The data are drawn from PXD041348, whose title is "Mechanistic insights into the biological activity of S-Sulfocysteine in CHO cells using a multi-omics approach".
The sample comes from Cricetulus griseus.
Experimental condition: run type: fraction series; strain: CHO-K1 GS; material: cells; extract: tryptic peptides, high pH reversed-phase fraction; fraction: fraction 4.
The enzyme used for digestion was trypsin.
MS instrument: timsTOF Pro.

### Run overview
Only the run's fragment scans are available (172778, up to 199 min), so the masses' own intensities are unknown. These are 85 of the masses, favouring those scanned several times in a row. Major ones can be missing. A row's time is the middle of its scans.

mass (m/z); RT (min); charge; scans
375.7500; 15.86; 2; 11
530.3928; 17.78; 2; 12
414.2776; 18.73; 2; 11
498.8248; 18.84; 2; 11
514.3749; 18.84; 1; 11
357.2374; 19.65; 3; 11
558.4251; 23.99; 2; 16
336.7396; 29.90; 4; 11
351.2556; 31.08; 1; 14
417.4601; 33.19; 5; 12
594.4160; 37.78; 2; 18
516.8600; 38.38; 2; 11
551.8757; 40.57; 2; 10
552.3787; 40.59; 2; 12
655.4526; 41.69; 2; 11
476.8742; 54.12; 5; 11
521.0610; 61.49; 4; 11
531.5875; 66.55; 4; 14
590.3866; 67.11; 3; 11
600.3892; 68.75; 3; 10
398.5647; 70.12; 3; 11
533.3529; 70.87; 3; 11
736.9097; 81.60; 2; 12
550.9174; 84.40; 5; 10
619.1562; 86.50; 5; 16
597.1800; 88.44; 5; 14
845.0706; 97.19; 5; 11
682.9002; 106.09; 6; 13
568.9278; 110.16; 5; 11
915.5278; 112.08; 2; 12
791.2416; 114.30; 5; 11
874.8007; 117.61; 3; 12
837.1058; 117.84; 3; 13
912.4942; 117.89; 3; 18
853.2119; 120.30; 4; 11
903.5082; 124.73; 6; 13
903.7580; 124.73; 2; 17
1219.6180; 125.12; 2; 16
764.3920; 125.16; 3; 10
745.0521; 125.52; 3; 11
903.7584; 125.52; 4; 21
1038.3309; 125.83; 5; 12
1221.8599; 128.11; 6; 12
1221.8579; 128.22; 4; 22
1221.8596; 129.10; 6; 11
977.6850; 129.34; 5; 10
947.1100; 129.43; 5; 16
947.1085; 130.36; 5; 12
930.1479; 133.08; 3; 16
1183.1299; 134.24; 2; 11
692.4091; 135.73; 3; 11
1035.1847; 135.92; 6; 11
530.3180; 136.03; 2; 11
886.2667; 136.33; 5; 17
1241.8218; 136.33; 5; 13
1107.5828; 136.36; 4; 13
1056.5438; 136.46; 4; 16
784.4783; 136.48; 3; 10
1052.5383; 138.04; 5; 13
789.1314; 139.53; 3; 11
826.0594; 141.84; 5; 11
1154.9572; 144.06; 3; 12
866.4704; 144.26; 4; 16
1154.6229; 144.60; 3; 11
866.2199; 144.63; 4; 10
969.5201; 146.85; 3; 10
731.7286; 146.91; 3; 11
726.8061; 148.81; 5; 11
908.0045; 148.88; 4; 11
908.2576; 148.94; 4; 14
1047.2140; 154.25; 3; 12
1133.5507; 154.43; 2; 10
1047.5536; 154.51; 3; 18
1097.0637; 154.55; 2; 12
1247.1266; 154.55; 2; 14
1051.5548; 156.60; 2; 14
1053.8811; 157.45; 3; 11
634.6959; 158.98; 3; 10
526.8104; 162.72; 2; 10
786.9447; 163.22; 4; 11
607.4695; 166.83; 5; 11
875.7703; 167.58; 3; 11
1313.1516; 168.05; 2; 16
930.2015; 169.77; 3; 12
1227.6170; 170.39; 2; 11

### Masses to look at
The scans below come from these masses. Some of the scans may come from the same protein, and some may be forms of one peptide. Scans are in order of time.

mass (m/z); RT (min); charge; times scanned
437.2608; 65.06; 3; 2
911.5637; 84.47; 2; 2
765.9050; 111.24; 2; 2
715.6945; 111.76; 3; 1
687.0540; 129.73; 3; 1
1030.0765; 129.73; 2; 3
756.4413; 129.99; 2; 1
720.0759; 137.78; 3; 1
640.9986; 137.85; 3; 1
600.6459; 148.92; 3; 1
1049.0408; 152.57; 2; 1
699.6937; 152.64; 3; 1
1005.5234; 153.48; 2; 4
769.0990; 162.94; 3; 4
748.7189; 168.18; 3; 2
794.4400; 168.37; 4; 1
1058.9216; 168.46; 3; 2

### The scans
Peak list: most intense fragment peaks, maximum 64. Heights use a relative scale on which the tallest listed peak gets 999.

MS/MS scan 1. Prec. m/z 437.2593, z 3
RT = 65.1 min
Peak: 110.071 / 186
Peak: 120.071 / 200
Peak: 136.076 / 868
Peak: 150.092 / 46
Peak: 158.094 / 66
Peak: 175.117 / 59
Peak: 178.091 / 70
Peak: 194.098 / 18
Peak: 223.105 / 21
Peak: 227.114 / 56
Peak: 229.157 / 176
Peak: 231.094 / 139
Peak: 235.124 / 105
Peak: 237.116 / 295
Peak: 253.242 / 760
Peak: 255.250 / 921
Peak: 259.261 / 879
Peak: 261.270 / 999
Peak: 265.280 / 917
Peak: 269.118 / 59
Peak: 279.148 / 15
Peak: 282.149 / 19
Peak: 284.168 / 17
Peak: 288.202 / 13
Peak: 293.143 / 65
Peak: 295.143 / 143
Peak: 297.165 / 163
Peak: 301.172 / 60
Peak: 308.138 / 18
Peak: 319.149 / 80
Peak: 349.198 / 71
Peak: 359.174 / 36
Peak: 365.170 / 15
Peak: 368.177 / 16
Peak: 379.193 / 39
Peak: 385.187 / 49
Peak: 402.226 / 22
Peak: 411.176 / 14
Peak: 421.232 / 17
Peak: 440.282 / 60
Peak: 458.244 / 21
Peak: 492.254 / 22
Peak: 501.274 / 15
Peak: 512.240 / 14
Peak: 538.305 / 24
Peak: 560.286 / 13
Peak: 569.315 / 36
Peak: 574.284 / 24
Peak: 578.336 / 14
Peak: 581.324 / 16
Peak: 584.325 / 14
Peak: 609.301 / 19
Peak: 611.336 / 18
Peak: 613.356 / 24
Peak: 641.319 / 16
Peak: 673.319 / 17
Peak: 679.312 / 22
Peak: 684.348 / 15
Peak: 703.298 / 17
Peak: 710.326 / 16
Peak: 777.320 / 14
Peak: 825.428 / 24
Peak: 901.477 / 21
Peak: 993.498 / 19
Interpreted peaks: no assignments
Possible identities: no peptide assigned

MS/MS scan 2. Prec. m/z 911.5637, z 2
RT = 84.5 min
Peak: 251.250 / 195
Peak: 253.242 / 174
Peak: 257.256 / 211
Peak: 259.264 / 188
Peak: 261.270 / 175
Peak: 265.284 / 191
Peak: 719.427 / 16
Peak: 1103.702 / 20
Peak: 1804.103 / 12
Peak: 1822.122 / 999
Interpreted peaks: 1103.702 = y4+, 719.427 = b4+, 1822.122 = precursor+
Possible identities:
#1 [TMTpro]-LSVDYGK[TMTpro]K[TMTpro], probability 0.45
#2 [TMTpro]-ISVDYGK[TMTpro]K[TMTpro], probability 0.15
#3 another sequence or form, probability 0.40
The sequence fits with Ile and with Leu.
Protein: Tubulin alpha-1C chain (TUBA1C, P68365) (or a close relative), if the peptide is right

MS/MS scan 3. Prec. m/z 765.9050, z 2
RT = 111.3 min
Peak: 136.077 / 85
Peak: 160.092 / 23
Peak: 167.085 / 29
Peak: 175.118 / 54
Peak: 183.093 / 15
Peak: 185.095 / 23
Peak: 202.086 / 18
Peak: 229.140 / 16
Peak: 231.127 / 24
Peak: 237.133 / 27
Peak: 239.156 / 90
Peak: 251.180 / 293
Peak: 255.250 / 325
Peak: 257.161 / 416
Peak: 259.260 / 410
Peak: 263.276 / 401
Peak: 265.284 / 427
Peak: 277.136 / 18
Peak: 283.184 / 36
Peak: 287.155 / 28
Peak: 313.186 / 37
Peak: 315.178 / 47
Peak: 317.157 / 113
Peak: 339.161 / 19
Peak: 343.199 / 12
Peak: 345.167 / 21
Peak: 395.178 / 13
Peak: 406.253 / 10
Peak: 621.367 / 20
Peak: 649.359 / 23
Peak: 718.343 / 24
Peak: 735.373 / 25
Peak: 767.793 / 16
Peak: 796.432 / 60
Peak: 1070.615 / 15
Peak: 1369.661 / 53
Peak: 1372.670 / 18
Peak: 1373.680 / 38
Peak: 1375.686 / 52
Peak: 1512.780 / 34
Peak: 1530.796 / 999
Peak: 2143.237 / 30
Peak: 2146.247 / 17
Interpreted peaks: 175.118 = y1+ +R, 735.373 = y6+, 649.359 = b3+ +[TMTpro]-TGW, 796.432 = b4+ +F, 257.161 = y2-NH3+, 718.343 = y6-NH3+, 621.367 = a3+, 1530.796 = precursor+, 136.077 = Y immonium
Possible identities:
#1 [TMTpro]-TGWFPSNYVR, probability 0.90
Protein: Rho guanine nucleotide exchange factor (Arhgef7, A0A8C2QC35)

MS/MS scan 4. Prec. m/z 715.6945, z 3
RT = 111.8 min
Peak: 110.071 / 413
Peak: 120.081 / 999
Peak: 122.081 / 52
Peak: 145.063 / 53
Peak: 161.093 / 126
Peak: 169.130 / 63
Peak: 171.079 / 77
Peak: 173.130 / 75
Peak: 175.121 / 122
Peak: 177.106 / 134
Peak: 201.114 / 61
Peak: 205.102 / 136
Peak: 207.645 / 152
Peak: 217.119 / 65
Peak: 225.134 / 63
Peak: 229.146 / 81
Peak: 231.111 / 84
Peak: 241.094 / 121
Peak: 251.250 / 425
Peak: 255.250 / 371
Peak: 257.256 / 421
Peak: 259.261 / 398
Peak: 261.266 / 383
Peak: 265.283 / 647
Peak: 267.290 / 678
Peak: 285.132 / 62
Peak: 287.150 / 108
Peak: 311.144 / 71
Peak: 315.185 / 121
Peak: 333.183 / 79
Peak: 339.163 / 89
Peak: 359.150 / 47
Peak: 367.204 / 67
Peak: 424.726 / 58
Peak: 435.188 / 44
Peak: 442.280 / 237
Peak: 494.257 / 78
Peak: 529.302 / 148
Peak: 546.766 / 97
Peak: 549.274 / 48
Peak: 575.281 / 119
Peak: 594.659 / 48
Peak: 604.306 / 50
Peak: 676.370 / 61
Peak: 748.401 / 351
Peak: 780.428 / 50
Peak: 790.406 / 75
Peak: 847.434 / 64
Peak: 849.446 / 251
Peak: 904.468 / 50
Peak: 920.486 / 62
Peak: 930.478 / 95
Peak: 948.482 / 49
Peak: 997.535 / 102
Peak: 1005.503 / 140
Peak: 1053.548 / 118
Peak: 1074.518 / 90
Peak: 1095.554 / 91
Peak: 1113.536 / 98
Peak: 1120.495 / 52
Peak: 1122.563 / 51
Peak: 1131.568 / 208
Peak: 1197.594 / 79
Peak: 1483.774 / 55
Interpreted peaks: 175.121 = y1+ +R, 748.401 = y6+, 849.446 = y7+ +T, 1053.548 = y9+ +GF, 1197.594 = y11+ +GS, 442.280 = b1+ +[TMTpro]-H, 529.302 = b2+ +S, 676.370 = b3+ +F, 367.204 = b4++ +G, 790.406 = b5+ +G, 847.434 = b6+ +G, 948.482 = b7+ +T, 1005.503 = b8+ +G, 546.766 = b9++ +S, 575.281 = b10++ +G, 1122.563 = y10-H2O+, 930.478 = b7-H2O+, 494.257 = b8-H2O++, 1074.518 = b9-H2O+, 920.486 = a7+, 110.071 = H immonium, 120.081 = F immonium
Possible identities:
#1 [TMTpro]-HSFGGGTGSGFTSLLMER, probability 0.99
Protein: Tubulin alpha-1C chain (TUBA1C, P68365) (or a close relative)

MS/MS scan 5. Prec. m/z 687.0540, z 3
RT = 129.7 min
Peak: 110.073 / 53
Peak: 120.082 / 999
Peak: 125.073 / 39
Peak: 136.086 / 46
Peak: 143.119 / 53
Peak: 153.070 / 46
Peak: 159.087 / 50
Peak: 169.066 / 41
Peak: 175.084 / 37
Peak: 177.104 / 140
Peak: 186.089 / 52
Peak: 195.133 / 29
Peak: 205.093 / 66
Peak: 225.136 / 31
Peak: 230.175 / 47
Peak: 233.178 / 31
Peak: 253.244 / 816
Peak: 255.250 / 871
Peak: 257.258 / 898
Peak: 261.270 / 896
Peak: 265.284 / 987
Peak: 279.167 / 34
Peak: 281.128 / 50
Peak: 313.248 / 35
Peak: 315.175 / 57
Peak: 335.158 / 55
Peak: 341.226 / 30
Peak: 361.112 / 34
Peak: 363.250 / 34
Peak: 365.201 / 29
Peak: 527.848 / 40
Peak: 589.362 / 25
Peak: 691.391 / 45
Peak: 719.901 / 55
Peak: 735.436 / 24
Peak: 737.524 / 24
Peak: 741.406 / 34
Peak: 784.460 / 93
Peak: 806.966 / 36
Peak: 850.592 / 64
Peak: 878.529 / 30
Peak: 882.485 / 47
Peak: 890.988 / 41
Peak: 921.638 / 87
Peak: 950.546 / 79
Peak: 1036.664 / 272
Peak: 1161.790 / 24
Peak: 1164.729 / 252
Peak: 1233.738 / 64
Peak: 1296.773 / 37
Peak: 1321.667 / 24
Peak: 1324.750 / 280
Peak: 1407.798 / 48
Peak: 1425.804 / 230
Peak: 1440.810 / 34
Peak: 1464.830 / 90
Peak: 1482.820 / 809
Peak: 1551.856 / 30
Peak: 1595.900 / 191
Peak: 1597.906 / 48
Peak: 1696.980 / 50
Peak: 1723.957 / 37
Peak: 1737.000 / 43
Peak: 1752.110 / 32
Interpreted peaks: 279.167 = y2+ +FL, 737.524 = b1+ +[TMTpro]-K[TMTpro], 850.592 = b2+ +L, 921.638 = b3+ +A, 1036.664 = b4+ +D, 1164.729 = b5+ +Q, 1324.750 = b6+ +C[Carbamidomethyl], 1425.804 = b7+ +T, 1482.820 = b8+ +G, 1595.900 = b9+ +L, 1723.957 = b10+ +Q, 890.988 = b11++ +G, 1407.798 = b7-H2O+, 1464.830 = b8-H2O+, 882.485 = b11-NH3++, 120.082 = F immonium
Possible identities:
#1 [TMTpro]-K[TMTpro]LADQC[Carbamidomethyl]TGLQGFL, probability 0.99
Protein: Tubulin alpha-1C chain (TUBA1C, P68365) (or a close relative)

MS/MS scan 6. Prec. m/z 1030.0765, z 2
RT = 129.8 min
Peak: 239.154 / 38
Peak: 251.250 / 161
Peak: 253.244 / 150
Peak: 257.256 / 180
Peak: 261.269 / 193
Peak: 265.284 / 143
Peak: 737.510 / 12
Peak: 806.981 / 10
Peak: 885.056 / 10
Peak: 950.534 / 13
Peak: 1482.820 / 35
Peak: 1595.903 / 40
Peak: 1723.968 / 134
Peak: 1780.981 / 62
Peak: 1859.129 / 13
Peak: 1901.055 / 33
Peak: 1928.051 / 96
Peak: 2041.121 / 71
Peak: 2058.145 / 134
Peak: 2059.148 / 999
Same neutral mass as scan 5, in a different charge state and at about the same time. Shared peaks include scan 5's b1+, b8+, b9+ and b10+.
Interpreted peaks: 737.510 = b1+ +[TMTpro]-K[TMTpro], 1482.820 = b8+, 1595.903 = b9+ +L, 1723.968 = b10+ +Q, 1780.981 = b11+ +G, 1928.051 = b12+ +F, 2059.148 = precursor+
Possible identities:
#1 [TMTpro]-K[TMTpro]LADQC[Carbamidomethyl]TGLQGFL, probability 0.99
Protein: Tubulin alpha-1C chain (TUBA1C, P68365) (or a close relative)

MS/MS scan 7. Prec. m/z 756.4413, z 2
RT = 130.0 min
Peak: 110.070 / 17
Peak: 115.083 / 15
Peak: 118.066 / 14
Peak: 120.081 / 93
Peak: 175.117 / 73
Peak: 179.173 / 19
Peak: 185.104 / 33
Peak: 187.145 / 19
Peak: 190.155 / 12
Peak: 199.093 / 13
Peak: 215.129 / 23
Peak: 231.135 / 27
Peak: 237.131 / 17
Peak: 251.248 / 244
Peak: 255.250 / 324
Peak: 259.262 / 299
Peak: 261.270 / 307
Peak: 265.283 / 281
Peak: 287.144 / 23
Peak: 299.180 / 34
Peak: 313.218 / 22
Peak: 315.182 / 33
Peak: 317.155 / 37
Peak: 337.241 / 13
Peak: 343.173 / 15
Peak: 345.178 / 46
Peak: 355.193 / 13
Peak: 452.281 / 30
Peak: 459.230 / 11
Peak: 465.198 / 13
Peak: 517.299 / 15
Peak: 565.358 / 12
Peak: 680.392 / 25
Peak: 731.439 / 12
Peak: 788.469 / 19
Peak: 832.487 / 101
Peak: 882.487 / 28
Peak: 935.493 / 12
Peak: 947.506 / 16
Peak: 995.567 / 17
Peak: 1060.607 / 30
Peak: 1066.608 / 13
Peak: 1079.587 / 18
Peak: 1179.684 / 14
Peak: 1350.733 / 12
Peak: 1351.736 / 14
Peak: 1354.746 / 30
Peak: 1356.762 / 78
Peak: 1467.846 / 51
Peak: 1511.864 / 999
Interpreted peaks: 175.117 = y1+ +R, 517.299 = y5+, 731.439 = y7+ +TL, 832.487 = y8+ +T, 947.506 = y9+ +D, 1060.607 = y10+ +I, 452.281 = b1+ +[TMTpro]-F, 565.358 = b2+ +I, 680.392 = b3+ +D, 882.487 = b5+ +TT, 995.567 = b6+ +L, 1066.608 = b7+ +A, 1179.684 = b8+ +I, 1511.864 = precursor+, 120.081 = F immonium
Possible identities:
#1 [TMTpro]-FIDTTLAITGR, probability 0.90
Protein: Mitochondrial import inner membrane translocase subunit (LOC100772445, A0A8C2LSX5)

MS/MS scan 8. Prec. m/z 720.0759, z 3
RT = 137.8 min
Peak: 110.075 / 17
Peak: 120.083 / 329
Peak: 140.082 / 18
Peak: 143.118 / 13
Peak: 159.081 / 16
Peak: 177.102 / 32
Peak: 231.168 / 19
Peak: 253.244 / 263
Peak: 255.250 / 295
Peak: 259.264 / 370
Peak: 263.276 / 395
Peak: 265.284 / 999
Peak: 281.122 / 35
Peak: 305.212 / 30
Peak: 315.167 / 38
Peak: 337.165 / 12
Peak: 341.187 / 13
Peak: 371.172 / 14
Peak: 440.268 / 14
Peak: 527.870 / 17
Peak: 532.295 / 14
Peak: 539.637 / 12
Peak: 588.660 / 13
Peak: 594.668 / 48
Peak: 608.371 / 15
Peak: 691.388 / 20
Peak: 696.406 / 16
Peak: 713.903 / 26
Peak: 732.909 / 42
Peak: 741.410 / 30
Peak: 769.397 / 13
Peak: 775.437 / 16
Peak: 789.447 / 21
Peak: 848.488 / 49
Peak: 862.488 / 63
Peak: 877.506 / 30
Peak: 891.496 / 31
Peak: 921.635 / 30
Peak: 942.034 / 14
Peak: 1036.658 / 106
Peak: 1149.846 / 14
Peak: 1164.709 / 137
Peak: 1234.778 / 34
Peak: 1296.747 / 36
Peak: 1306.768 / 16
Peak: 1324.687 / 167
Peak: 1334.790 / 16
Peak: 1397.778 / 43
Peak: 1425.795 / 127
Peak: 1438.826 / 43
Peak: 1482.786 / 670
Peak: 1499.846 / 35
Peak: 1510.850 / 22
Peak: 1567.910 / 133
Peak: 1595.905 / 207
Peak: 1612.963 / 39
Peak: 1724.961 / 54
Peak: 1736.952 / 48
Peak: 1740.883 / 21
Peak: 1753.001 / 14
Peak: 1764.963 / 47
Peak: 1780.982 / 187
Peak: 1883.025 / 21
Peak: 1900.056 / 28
Against scan 5, the neutral mass is about 99.07 Da heavier. Recurring here: that scan's b3+, b4+, b5+, b7+ and b9+.
Interpreted peaks: 231.168 = y2+ +LV, 921.635 = b3+ +[TMTpro]-K[TMTpro]LA, 1036.658 = b4+ +D, 1164.709 = b5+ +Q, 1425.795 = b7+ +C[Carbamidomethyl]T, 1595.905 = b9+ +GL, 862.488 = b10++ +Q, 1780.982 = b11+ +G, 732.909 = b8-H2O++, 789.447 = b9-H2O++, 1567.910 = a9+, 120.083 = F immonium, 305.212 = intact tag
Possible identities:
#1 [TMTpro]-K[TMTpro]LADQC[Carbamidomethyl]TGLQGFLV, probability 0.99
Protein: Tubulin alpha-1C chain (TUBA1C, P68365) (or a close relative)

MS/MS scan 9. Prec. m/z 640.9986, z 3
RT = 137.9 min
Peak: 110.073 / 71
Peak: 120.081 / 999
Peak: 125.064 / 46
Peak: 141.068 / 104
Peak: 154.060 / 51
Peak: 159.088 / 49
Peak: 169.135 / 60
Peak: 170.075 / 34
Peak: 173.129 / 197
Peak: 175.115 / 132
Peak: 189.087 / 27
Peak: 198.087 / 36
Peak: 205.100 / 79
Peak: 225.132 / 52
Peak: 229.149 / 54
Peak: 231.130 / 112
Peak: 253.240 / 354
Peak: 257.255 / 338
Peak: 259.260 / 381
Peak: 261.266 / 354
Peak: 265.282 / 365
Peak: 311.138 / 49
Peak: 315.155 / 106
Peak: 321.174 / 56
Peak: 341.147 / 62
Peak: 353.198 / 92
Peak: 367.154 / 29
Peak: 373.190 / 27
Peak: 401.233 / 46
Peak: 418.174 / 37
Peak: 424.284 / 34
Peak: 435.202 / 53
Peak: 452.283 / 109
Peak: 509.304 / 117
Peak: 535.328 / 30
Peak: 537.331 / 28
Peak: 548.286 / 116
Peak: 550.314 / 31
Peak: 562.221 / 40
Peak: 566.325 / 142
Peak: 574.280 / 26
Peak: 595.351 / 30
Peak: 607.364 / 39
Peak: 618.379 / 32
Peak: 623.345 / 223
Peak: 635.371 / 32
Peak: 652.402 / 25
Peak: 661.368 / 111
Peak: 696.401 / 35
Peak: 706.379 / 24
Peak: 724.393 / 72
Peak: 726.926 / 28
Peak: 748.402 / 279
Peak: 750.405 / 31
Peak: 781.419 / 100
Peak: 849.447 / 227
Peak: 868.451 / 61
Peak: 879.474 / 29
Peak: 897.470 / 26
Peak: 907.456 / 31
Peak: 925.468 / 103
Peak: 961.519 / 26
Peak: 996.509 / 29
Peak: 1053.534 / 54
Compared with scan 4, the neutral mass is about 224.09 Da lighter. Shared peaks include that scan's y6+, y7+ and y9+. Moved by the same mass: scan 4's b3+ to 452.283 (b1+ here), b5+ to 566.325 (b3+ here), b6+ to 623.345 (b4+ here), b7+ to 724.393 (b5+ here), b8+ to 781.419 (b6+ here).
Interpreted peaks: 435.202 = y3+ +MER, 548.286 = y4+ +L, 661.368 = y5+ +L, 748.402 = y6+ +S, 849.447 = y7+ +T, 996.509 = y8+ +F, 1053.534 = y9+ +G, 452.283 = b1+ +[TMTpro]-F, 509.304 = b2+ +G, 566.325 = b3+ +G, 623.345 = b4+ +G, 724.393 = b5+ +T, 781.419 = b6+ +G, 868.451 = b7+ +S, 925.468 = b8+ +G, 418.174 = y3-NH3+, 706.379 = b5-H2O+, 907.456 = b8-H2O+, 424.284 = a1+, 595.351 = a4+, 696.401 = a5+, 897.470 = a8+, 189.087 = int. TS, 120.081 = F immonium
Possible identities:
#1 [TMTpro]-FGGGTGSGFTSLLMER, probability 0.99
Protein: Tubulin alpha-1C chain (TUBA1C, P68365) (or a close relative)

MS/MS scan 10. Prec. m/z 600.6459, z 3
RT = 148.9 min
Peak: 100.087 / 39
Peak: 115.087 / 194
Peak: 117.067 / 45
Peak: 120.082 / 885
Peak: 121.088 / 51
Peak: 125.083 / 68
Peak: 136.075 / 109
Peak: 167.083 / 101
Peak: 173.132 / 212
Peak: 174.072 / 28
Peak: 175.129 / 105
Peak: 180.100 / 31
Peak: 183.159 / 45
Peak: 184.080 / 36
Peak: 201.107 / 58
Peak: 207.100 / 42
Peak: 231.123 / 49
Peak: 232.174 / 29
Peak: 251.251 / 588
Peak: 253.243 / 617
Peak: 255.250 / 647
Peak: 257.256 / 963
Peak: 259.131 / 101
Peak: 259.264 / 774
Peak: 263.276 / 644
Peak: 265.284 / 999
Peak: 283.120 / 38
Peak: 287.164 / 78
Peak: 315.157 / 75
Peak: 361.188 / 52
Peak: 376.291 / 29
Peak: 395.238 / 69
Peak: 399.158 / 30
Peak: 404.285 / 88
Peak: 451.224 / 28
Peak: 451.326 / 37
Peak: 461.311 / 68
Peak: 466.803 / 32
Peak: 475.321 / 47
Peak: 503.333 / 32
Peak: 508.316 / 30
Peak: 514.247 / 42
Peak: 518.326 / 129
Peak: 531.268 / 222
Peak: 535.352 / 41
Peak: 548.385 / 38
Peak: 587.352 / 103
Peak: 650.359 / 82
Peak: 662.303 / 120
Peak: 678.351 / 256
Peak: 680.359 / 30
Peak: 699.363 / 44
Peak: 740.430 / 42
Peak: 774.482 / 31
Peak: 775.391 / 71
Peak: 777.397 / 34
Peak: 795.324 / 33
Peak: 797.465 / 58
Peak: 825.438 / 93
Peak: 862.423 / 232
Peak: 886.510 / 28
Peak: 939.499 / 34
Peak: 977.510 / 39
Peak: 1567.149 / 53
Interpreted peaks: 531.268 = y4+, 662.303 = y5+ +M, 775.391 = y6+ +L, 862.423 = y7+ +S, 404.285 = b1+ +[TMTpro]-V, 461.311 = b2+ +G, 518.326 = b3+ +G, 678.351 = b4+ +C[Carbamidomethyl], 825.438 = b5+ +F, 514.247 = y4-NH3+, 376.291 = a1+, 650.359 = a4+, 120.082 = F immonium
Possible identities:
#1 [TMTpro]-VGGC[Carbamidomethyl]FLSLMPQMR, probability 0.99
Protein: Rho guanine nucleotide exchange factor (Arhgef7, A0A8C2QC35)

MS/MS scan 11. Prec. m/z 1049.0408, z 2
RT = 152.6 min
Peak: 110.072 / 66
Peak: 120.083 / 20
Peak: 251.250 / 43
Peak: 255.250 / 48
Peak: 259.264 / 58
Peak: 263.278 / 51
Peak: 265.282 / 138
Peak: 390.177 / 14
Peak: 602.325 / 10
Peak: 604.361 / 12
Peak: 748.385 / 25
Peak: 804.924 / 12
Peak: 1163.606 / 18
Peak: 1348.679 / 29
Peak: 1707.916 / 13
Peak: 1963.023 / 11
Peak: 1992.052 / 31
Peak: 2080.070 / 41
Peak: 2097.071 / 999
Interpreted peaks: 390.177 = y3+ +FHS, 602.325 = y5+ +LV, 604.361 = b3+ +[TMTpro]-LAD, 1163.606 = b8+, 1348.679 = b10+ +QG, 1707.916 = b13+ +FLV, 1992.052 = b15+ +FH, 2097.071 = precursor+, 110.072 = H immonium, 120.083 = F immonium
Possible identities:
#1 [TMTpro]-LADQC[Carbamidomethyl]TGLQGFLVFHS, probability 0.90
Protein: Tubulin alpha-1C chain (TUBA1C, P68365) (or a close relative)

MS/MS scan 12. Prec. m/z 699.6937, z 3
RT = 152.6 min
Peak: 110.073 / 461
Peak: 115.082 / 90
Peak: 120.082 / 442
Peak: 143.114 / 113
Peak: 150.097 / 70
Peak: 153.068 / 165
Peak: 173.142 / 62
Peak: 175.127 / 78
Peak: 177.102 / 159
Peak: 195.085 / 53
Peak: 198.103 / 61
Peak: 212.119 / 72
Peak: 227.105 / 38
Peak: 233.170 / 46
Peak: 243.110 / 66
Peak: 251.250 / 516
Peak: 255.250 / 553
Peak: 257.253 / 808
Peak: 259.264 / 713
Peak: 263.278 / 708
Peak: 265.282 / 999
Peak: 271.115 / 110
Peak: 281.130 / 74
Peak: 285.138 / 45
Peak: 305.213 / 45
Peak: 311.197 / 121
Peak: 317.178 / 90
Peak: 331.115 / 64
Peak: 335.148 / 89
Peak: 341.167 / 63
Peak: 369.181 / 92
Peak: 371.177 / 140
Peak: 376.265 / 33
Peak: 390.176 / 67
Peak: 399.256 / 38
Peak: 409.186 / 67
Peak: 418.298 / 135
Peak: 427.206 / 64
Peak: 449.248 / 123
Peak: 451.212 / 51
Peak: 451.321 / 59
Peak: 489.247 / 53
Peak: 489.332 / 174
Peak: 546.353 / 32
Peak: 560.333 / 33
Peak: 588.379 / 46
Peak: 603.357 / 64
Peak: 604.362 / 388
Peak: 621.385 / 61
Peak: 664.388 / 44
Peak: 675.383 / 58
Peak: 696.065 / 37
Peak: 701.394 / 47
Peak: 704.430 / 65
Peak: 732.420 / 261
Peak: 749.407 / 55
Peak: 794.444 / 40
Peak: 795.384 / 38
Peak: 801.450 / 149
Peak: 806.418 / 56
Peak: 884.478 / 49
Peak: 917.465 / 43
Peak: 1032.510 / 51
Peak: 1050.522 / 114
Interpreted peaks: 243.110 = y2+ +HS, 390.176 = y3+ +F, 489.247 = y4+ +V, 749.407 = y6+ +FL, 806.418 = y7+ +G, 418.298 = b1+ +[TMTpro]-L, 489.332 = b2+ +A, 604.362 = b3+ +D, 732.420 = b4+ +Q, 1050.522 = b7+ +C[Carbamidomethyl]TG, 1032.510 = b7-H2O+, 704.430 = a4+, 110.073 = H immonium, 120.082 = F immonium, 305.213 = intact tag
Possible identities:
#1 [TMTpro]-LADQC[Carbamidomethyl]TGLQGFLVFHS, probability 0.99
Protein: Tubulin alpha-1C chain (TUBA1C, P68365) (or a close relative)

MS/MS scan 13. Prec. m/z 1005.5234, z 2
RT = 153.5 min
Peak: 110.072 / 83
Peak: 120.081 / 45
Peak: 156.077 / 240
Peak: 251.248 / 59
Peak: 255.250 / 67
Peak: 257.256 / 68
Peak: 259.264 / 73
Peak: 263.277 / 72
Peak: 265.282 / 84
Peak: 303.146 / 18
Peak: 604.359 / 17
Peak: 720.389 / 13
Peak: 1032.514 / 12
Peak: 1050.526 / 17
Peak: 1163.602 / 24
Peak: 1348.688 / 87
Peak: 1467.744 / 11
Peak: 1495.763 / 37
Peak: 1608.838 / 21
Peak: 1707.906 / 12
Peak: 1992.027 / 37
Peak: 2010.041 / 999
Relative to scan 12, this peptide measures about 87.03 Da lighter. The peaks in common include scan 12's b3+ and b7+. Moved by the same mass: that scan's y2+ to 156.077 (y1+ here), y3+ to 303.146 (y2+ here).
Interpreted peaks: 156.077 = y1+ +H, 303.146 = y2+ +F, 604.359 = b3+ +[TMTpro]-LAD, 1050.526 = b7+, 1163.602 = b8+ +L, 1348.688 = b10+ +QG, 1495.763 = b11+ +F, 1608.838 = b12+ +L, 1707.906 = b13+ +V, 1032.514 = b7-H2O+, 2010.041 = precursor+, 110.072 = H immonium, 120.081 = F immonium
Possible identities:
#1 [TMTpro]-LADQC[Carbamidomethyl]TGLQGFLVFH, probability 0.99
Protein: Tubulin alpha-1C chain (TUBA1C, P68365) (or a close relative)

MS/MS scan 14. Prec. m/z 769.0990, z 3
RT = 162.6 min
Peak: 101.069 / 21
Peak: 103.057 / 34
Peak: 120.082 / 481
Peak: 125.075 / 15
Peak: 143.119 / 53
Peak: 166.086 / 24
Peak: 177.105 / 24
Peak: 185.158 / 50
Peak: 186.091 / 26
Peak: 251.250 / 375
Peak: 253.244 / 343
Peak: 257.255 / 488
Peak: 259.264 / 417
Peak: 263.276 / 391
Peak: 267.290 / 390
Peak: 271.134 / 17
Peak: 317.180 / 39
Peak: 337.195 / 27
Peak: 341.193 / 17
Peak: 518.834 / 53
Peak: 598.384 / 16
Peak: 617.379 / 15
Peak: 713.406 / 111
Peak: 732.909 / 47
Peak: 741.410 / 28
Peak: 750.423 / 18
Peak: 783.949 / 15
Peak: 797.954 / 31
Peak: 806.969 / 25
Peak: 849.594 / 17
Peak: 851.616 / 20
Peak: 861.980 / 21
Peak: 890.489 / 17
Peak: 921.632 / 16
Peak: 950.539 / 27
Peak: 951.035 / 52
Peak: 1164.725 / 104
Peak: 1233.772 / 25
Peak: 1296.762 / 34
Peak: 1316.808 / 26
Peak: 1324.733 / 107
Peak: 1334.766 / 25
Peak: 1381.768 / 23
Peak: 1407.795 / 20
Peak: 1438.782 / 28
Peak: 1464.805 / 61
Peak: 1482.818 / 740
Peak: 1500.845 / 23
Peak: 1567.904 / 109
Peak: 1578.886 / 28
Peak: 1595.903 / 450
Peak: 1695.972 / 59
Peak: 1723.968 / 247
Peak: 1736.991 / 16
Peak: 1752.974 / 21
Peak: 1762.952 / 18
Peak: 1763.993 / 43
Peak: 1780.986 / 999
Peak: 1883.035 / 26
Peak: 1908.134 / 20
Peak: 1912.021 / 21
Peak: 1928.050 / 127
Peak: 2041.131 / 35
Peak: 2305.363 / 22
Relative to scan 8, this peptide measures about 147.07 Da heavier. Shared peaks include that scan's b3+, b5+, b9+ and b11+.
Interpreted peaks: 166.086 = y1+ +F, 921.632 = b3+ +[TMTpro]-K[TMTpro]LA, 518.834 = b4++ +D, 1164.725 = b5+ +Q, 713.406 = b7++ +C[Carbamidomethyl]T, 1482.818 = b8+ +G, 1595.903 = b9+ +L, 1723.968 = b10+ +Q, 1780.986 = b11+ +G, 1928.050 = b12+ +F, 2041.131 = b13+ +L, 1407.795 = b7-H2O+, 1464.805 = b8-H2O+, 732.909 = b8-H2O++, 1578.886 = b9-NH3+, 1762.952 = b11-H2O+, 1567.904 = a9+, 1695.972 = a10+, 120.082 = F immonium
Possible identities:
#1 [TMTpro]-K[TMTpro]LADQC[Carbamidomethyl]TGLQGFLVF, probability 0.99
Protein: Tubulin alpha-1C chain (TUBA1C, P68365) (or a close relative)

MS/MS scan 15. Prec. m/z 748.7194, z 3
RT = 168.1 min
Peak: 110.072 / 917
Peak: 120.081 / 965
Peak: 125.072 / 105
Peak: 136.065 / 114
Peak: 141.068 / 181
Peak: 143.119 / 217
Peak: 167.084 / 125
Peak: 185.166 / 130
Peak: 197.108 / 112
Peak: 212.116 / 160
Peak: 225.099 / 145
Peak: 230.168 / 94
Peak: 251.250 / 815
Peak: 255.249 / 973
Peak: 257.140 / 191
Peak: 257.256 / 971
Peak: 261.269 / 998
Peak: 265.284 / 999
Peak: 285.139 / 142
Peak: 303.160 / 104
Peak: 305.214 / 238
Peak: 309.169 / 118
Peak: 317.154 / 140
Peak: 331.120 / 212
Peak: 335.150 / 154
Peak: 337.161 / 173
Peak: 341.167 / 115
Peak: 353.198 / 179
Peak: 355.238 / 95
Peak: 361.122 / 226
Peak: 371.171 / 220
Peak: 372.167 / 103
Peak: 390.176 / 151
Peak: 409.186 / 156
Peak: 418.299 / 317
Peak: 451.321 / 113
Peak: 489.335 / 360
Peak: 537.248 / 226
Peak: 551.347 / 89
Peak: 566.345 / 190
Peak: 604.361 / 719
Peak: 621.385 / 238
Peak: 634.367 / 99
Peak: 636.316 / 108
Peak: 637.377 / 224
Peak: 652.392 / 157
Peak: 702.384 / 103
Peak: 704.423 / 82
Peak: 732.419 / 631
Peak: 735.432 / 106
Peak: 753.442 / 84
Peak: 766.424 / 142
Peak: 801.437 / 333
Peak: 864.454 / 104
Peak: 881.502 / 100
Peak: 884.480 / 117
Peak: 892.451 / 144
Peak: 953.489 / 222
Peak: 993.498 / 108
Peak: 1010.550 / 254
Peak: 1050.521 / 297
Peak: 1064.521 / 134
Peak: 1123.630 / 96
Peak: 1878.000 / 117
Relative to scan 12, the neutral mass is about 147.08 Da heavier. Shared peaks include scan 12's b1+, b2+, b3+, b4+ and b7+. Moved by the same mass: that scan's y3+ to 537.248 (y4+ here), y4+ to 636.316 (y5+ here), y7+ to 953.489 (y8+ here).
Interpreted peaks: 390.176 = y3+ +HSF, 537.248 = y4+ +F, 636.316 = y5+ +V, 953.489 = y8+ +GFL, 418.299 = b1+ +[TMTpro]-L, 489.335 = b2+ +A, 604.361 = b3+ +D, 732.419 = b4+ +Q, 892.451 = b5+ +C[Carbamidomethyl], 993.498 = b6+ +T, 1050.521 = b7+ +G, 372.167 = y3-H2O+, 1064.521 = y9-NH3+, 704.423 = a4+, 864.454 = a5+, 110.072 = H immonium, 120.081 = F immonium, 305.214 = intact tag
Possible identities:
#1 [TMTpro]-LADQC[Carbamidomethyl]TGLQGFLVFHSF, probability 0.99
Protein: Tubulin alpha-1C chain (TUBA1C, P68365) (or a close relative)

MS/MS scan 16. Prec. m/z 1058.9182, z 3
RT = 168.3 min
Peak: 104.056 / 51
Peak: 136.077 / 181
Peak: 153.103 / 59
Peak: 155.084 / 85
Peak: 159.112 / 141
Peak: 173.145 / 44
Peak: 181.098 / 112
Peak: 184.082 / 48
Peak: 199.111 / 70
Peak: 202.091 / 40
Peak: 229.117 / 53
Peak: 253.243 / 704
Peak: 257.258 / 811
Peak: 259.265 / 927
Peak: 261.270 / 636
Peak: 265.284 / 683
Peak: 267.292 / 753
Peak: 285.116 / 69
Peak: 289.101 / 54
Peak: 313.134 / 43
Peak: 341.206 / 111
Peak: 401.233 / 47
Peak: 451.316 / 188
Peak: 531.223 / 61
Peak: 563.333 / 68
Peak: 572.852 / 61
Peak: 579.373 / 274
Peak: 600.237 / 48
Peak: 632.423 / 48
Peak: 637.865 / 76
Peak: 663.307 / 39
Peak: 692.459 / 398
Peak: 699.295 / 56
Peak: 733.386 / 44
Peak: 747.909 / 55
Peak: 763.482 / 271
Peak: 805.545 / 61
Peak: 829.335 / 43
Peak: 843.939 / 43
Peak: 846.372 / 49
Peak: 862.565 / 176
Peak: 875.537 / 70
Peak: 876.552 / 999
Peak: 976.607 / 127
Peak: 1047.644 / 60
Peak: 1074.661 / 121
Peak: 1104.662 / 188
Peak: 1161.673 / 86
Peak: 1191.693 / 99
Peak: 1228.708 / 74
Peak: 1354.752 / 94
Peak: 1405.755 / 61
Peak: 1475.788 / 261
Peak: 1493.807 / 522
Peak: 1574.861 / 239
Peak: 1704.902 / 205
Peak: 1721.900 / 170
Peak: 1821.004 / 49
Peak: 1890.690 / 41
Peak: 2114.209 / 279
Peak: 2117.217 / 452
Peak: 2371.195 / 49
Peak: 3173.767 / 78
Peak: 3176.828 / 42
Interpreted peaks: 451.316 = y1+ +K[TMTpro], 579.373 = y2+ +Q, 692.459 = y3+ +L, 805.545 = y4+ +I, 862.565 = y5+ +G, 976.607 = y6+ +N, 1047.644 = y7+ +A, 1104.662 = y8+ +G, 1191.693 = y9+ +S, 1354.752 = y10+ +Y, 632.423 = b3+ +[TMTpro]-IIT, 763.482 = b4+ +M, 876.552 = b5+ +L, 1074.661 = b7+ +PT, 1161.673 = b8+ +S, 1493.807 = b11+ +MNS, 1721.900 = b13+ +VE, 1821.004 = b14+ +V, 1475.788 = b11-H2O+, 1574.861 = b12-H2O+, 1704.902 = b13-NH3+, 531.223 = int. PTSMN, 136.077 = Y immonium
Possible identities:
#1 [TMTpro]-IITMLPTSMNSVEVYSGANGILQK[TMTpro], probability 0.99
Protein: 3-hydroxyisobutyrate dehydrogenase (Hibadh, A0A8C2QE64)

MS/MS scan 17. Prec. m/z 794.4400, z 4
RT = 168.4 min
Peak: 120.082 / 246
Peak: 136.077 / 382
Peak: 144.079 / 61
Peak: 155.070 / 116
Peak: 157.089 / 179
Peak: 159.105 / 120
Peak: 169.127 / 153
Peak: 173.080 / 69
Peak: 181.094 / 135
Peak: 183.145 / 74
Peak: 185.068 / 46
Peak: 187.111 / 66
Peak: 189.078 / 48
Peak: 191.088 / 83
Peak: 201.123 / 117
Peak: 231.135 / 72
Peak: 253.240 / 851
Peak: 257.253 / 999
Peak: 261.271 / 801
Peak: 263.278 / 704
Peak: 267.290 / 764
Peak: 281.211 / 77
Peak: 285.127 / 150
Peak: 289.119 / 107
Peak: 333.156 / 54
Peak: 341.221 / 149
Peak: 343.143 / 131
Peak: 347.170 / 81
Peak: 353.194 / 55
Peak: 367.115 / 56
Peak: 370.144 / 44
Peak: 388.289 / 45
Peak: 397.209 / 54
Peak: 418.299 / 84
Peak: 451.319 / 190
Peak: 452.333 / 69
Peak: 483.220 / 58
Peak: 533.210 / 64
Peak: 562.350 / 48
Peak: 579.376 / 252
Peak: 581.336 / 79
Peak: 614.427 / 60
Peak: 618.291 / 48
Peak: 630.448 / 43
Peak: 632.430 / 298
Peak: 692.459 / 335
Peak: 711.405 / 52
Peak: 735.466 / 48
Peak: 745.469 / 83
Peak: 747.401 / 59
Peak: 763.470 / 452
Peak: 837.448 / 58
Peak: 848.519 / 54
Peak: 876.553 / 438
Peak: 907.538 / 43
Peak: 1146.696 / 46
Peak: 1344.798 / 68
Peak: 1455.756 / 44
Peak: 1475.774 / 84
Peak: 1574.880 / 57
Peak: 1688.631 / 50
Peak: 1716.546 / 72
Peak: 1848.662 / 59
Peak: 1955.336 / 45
The same neutral mass as scan 16, in a different charge state and at about the same time. The peaks in common include scan 16's b3+, b4+, b5+, y1+, y2+ and y3+.
Interpreted peaks: 451.319 = y1+ +K[TMTpro], 579.376 = y2+ +Q, 692.459 = y3+ +L, 418.299 = b1+ +[TMTpro]-I, 632.430 = b3+ +IT, 763.470 = b4+ +M, 876.553 = b5+ +L, 562.350 = y2-NH3+, 1475.774 = b11-H2O+, 136.077 = Y immonium
Possible identities:
#1 [TMTpro]-IITMLPTSMNSVEVYSGANGILQK[TMTpro], probability 0.90
Protein: 3-hydroxyisobutyrate dehydrogenase (Hibadh, A0A8C2QE64)

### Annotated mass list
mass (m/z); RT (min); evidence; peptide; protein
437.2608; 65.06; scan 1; not assigned; -
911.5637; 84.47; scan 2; [TMTpro]-LSVDYGK[TMTpro]K[TMTpro] (only a guess); TUBA1C (or a close relative), if the peptide is right
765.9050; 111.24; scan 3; [TMTpro]-TGWFPSNYVR; Arhgef7
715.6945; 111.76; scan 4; [TMTpro]-HSFGGGTGSGFTSLLMER; TUBA1C (or a close relative)
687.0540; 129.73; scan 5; [TMTpro]-K[TMTpro]LADQC[Carbamidomethyl]TGLQGFL; TUBA1C (or a close relative)
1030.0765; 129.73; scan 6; [TMTpro]-K[TMTpro]LADQC[Carbamidomethyl]TGLQGFL; TUBA1C (or a close relative)
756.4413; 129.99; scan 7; [TMTpro]-FIDTTLAITGR; Mitochondrial import inner membrane translocase subunit (A0A8C2LSX5)
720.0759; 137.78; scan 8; [TMTpro]-K[TMTpro]LADQC[Carbamidomethyl]TGLQGFLV; TUBA1C (or a close relative)
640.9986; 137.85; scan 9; [TMTpro]-FGGGTGSGFTSLLMER; TUBA1C (or a close relative)
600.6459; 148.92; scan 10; [TMTpro]-VGGC[Carbamidomethyl]FLSLMPQMR; Arhgef7
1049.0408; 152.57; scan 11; [TMTpro]-LADQC[Carbamidomethyl]TGLQGFLVFHS; TUBA1C (or a close relative)
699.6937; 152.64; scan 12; [TMTpro]-LADQC[Carbamidomethyl]TGLQGFLVFHS; TUBA1C (or a close relative)
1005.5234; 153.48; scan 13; [TMTpro]-LADQC[Carbamidomethyl]TGLQGFLVFH; TUBA1C (or a close relative)
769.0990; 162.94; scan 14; [TMTpro]-K[TMTpro]LADQC[Carbamidomethyl]TGLQGFLVF; TUBA1C (or a close relative)
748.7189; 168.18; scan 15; [TMTpro]-LADQC[Carbamidomethyl]TGLQGFLVFHSF; TUBA1C (or a close relative)
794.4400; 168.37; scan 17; [TMTpro]-IITMLPTSMNSVEVYSGANGILQK[TMTpro]; Hibadh
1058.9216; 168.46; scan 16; [TMTpro]-IITMLPTSMNSVEVYSGANGILQK[TMTpro]; Hibadh

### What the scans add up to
- Scans 3 and 10: 2 peptides of Rho guanine nucleotide exchange factor (Arhgef7, A0A8C2QC35). These scans cover residues 209-218 and 325-337 of its 862 residues.
- Scans 4, 5, 6, 8, 9, 11, 12, 13, 14 and 15: 8 peptides of Tubulin alpha-1C chain (TUBA1C, P68365). These scans cover residues 124-156 of its 449 residues. Each could also come from a close relative. Scan 2 may belong here too.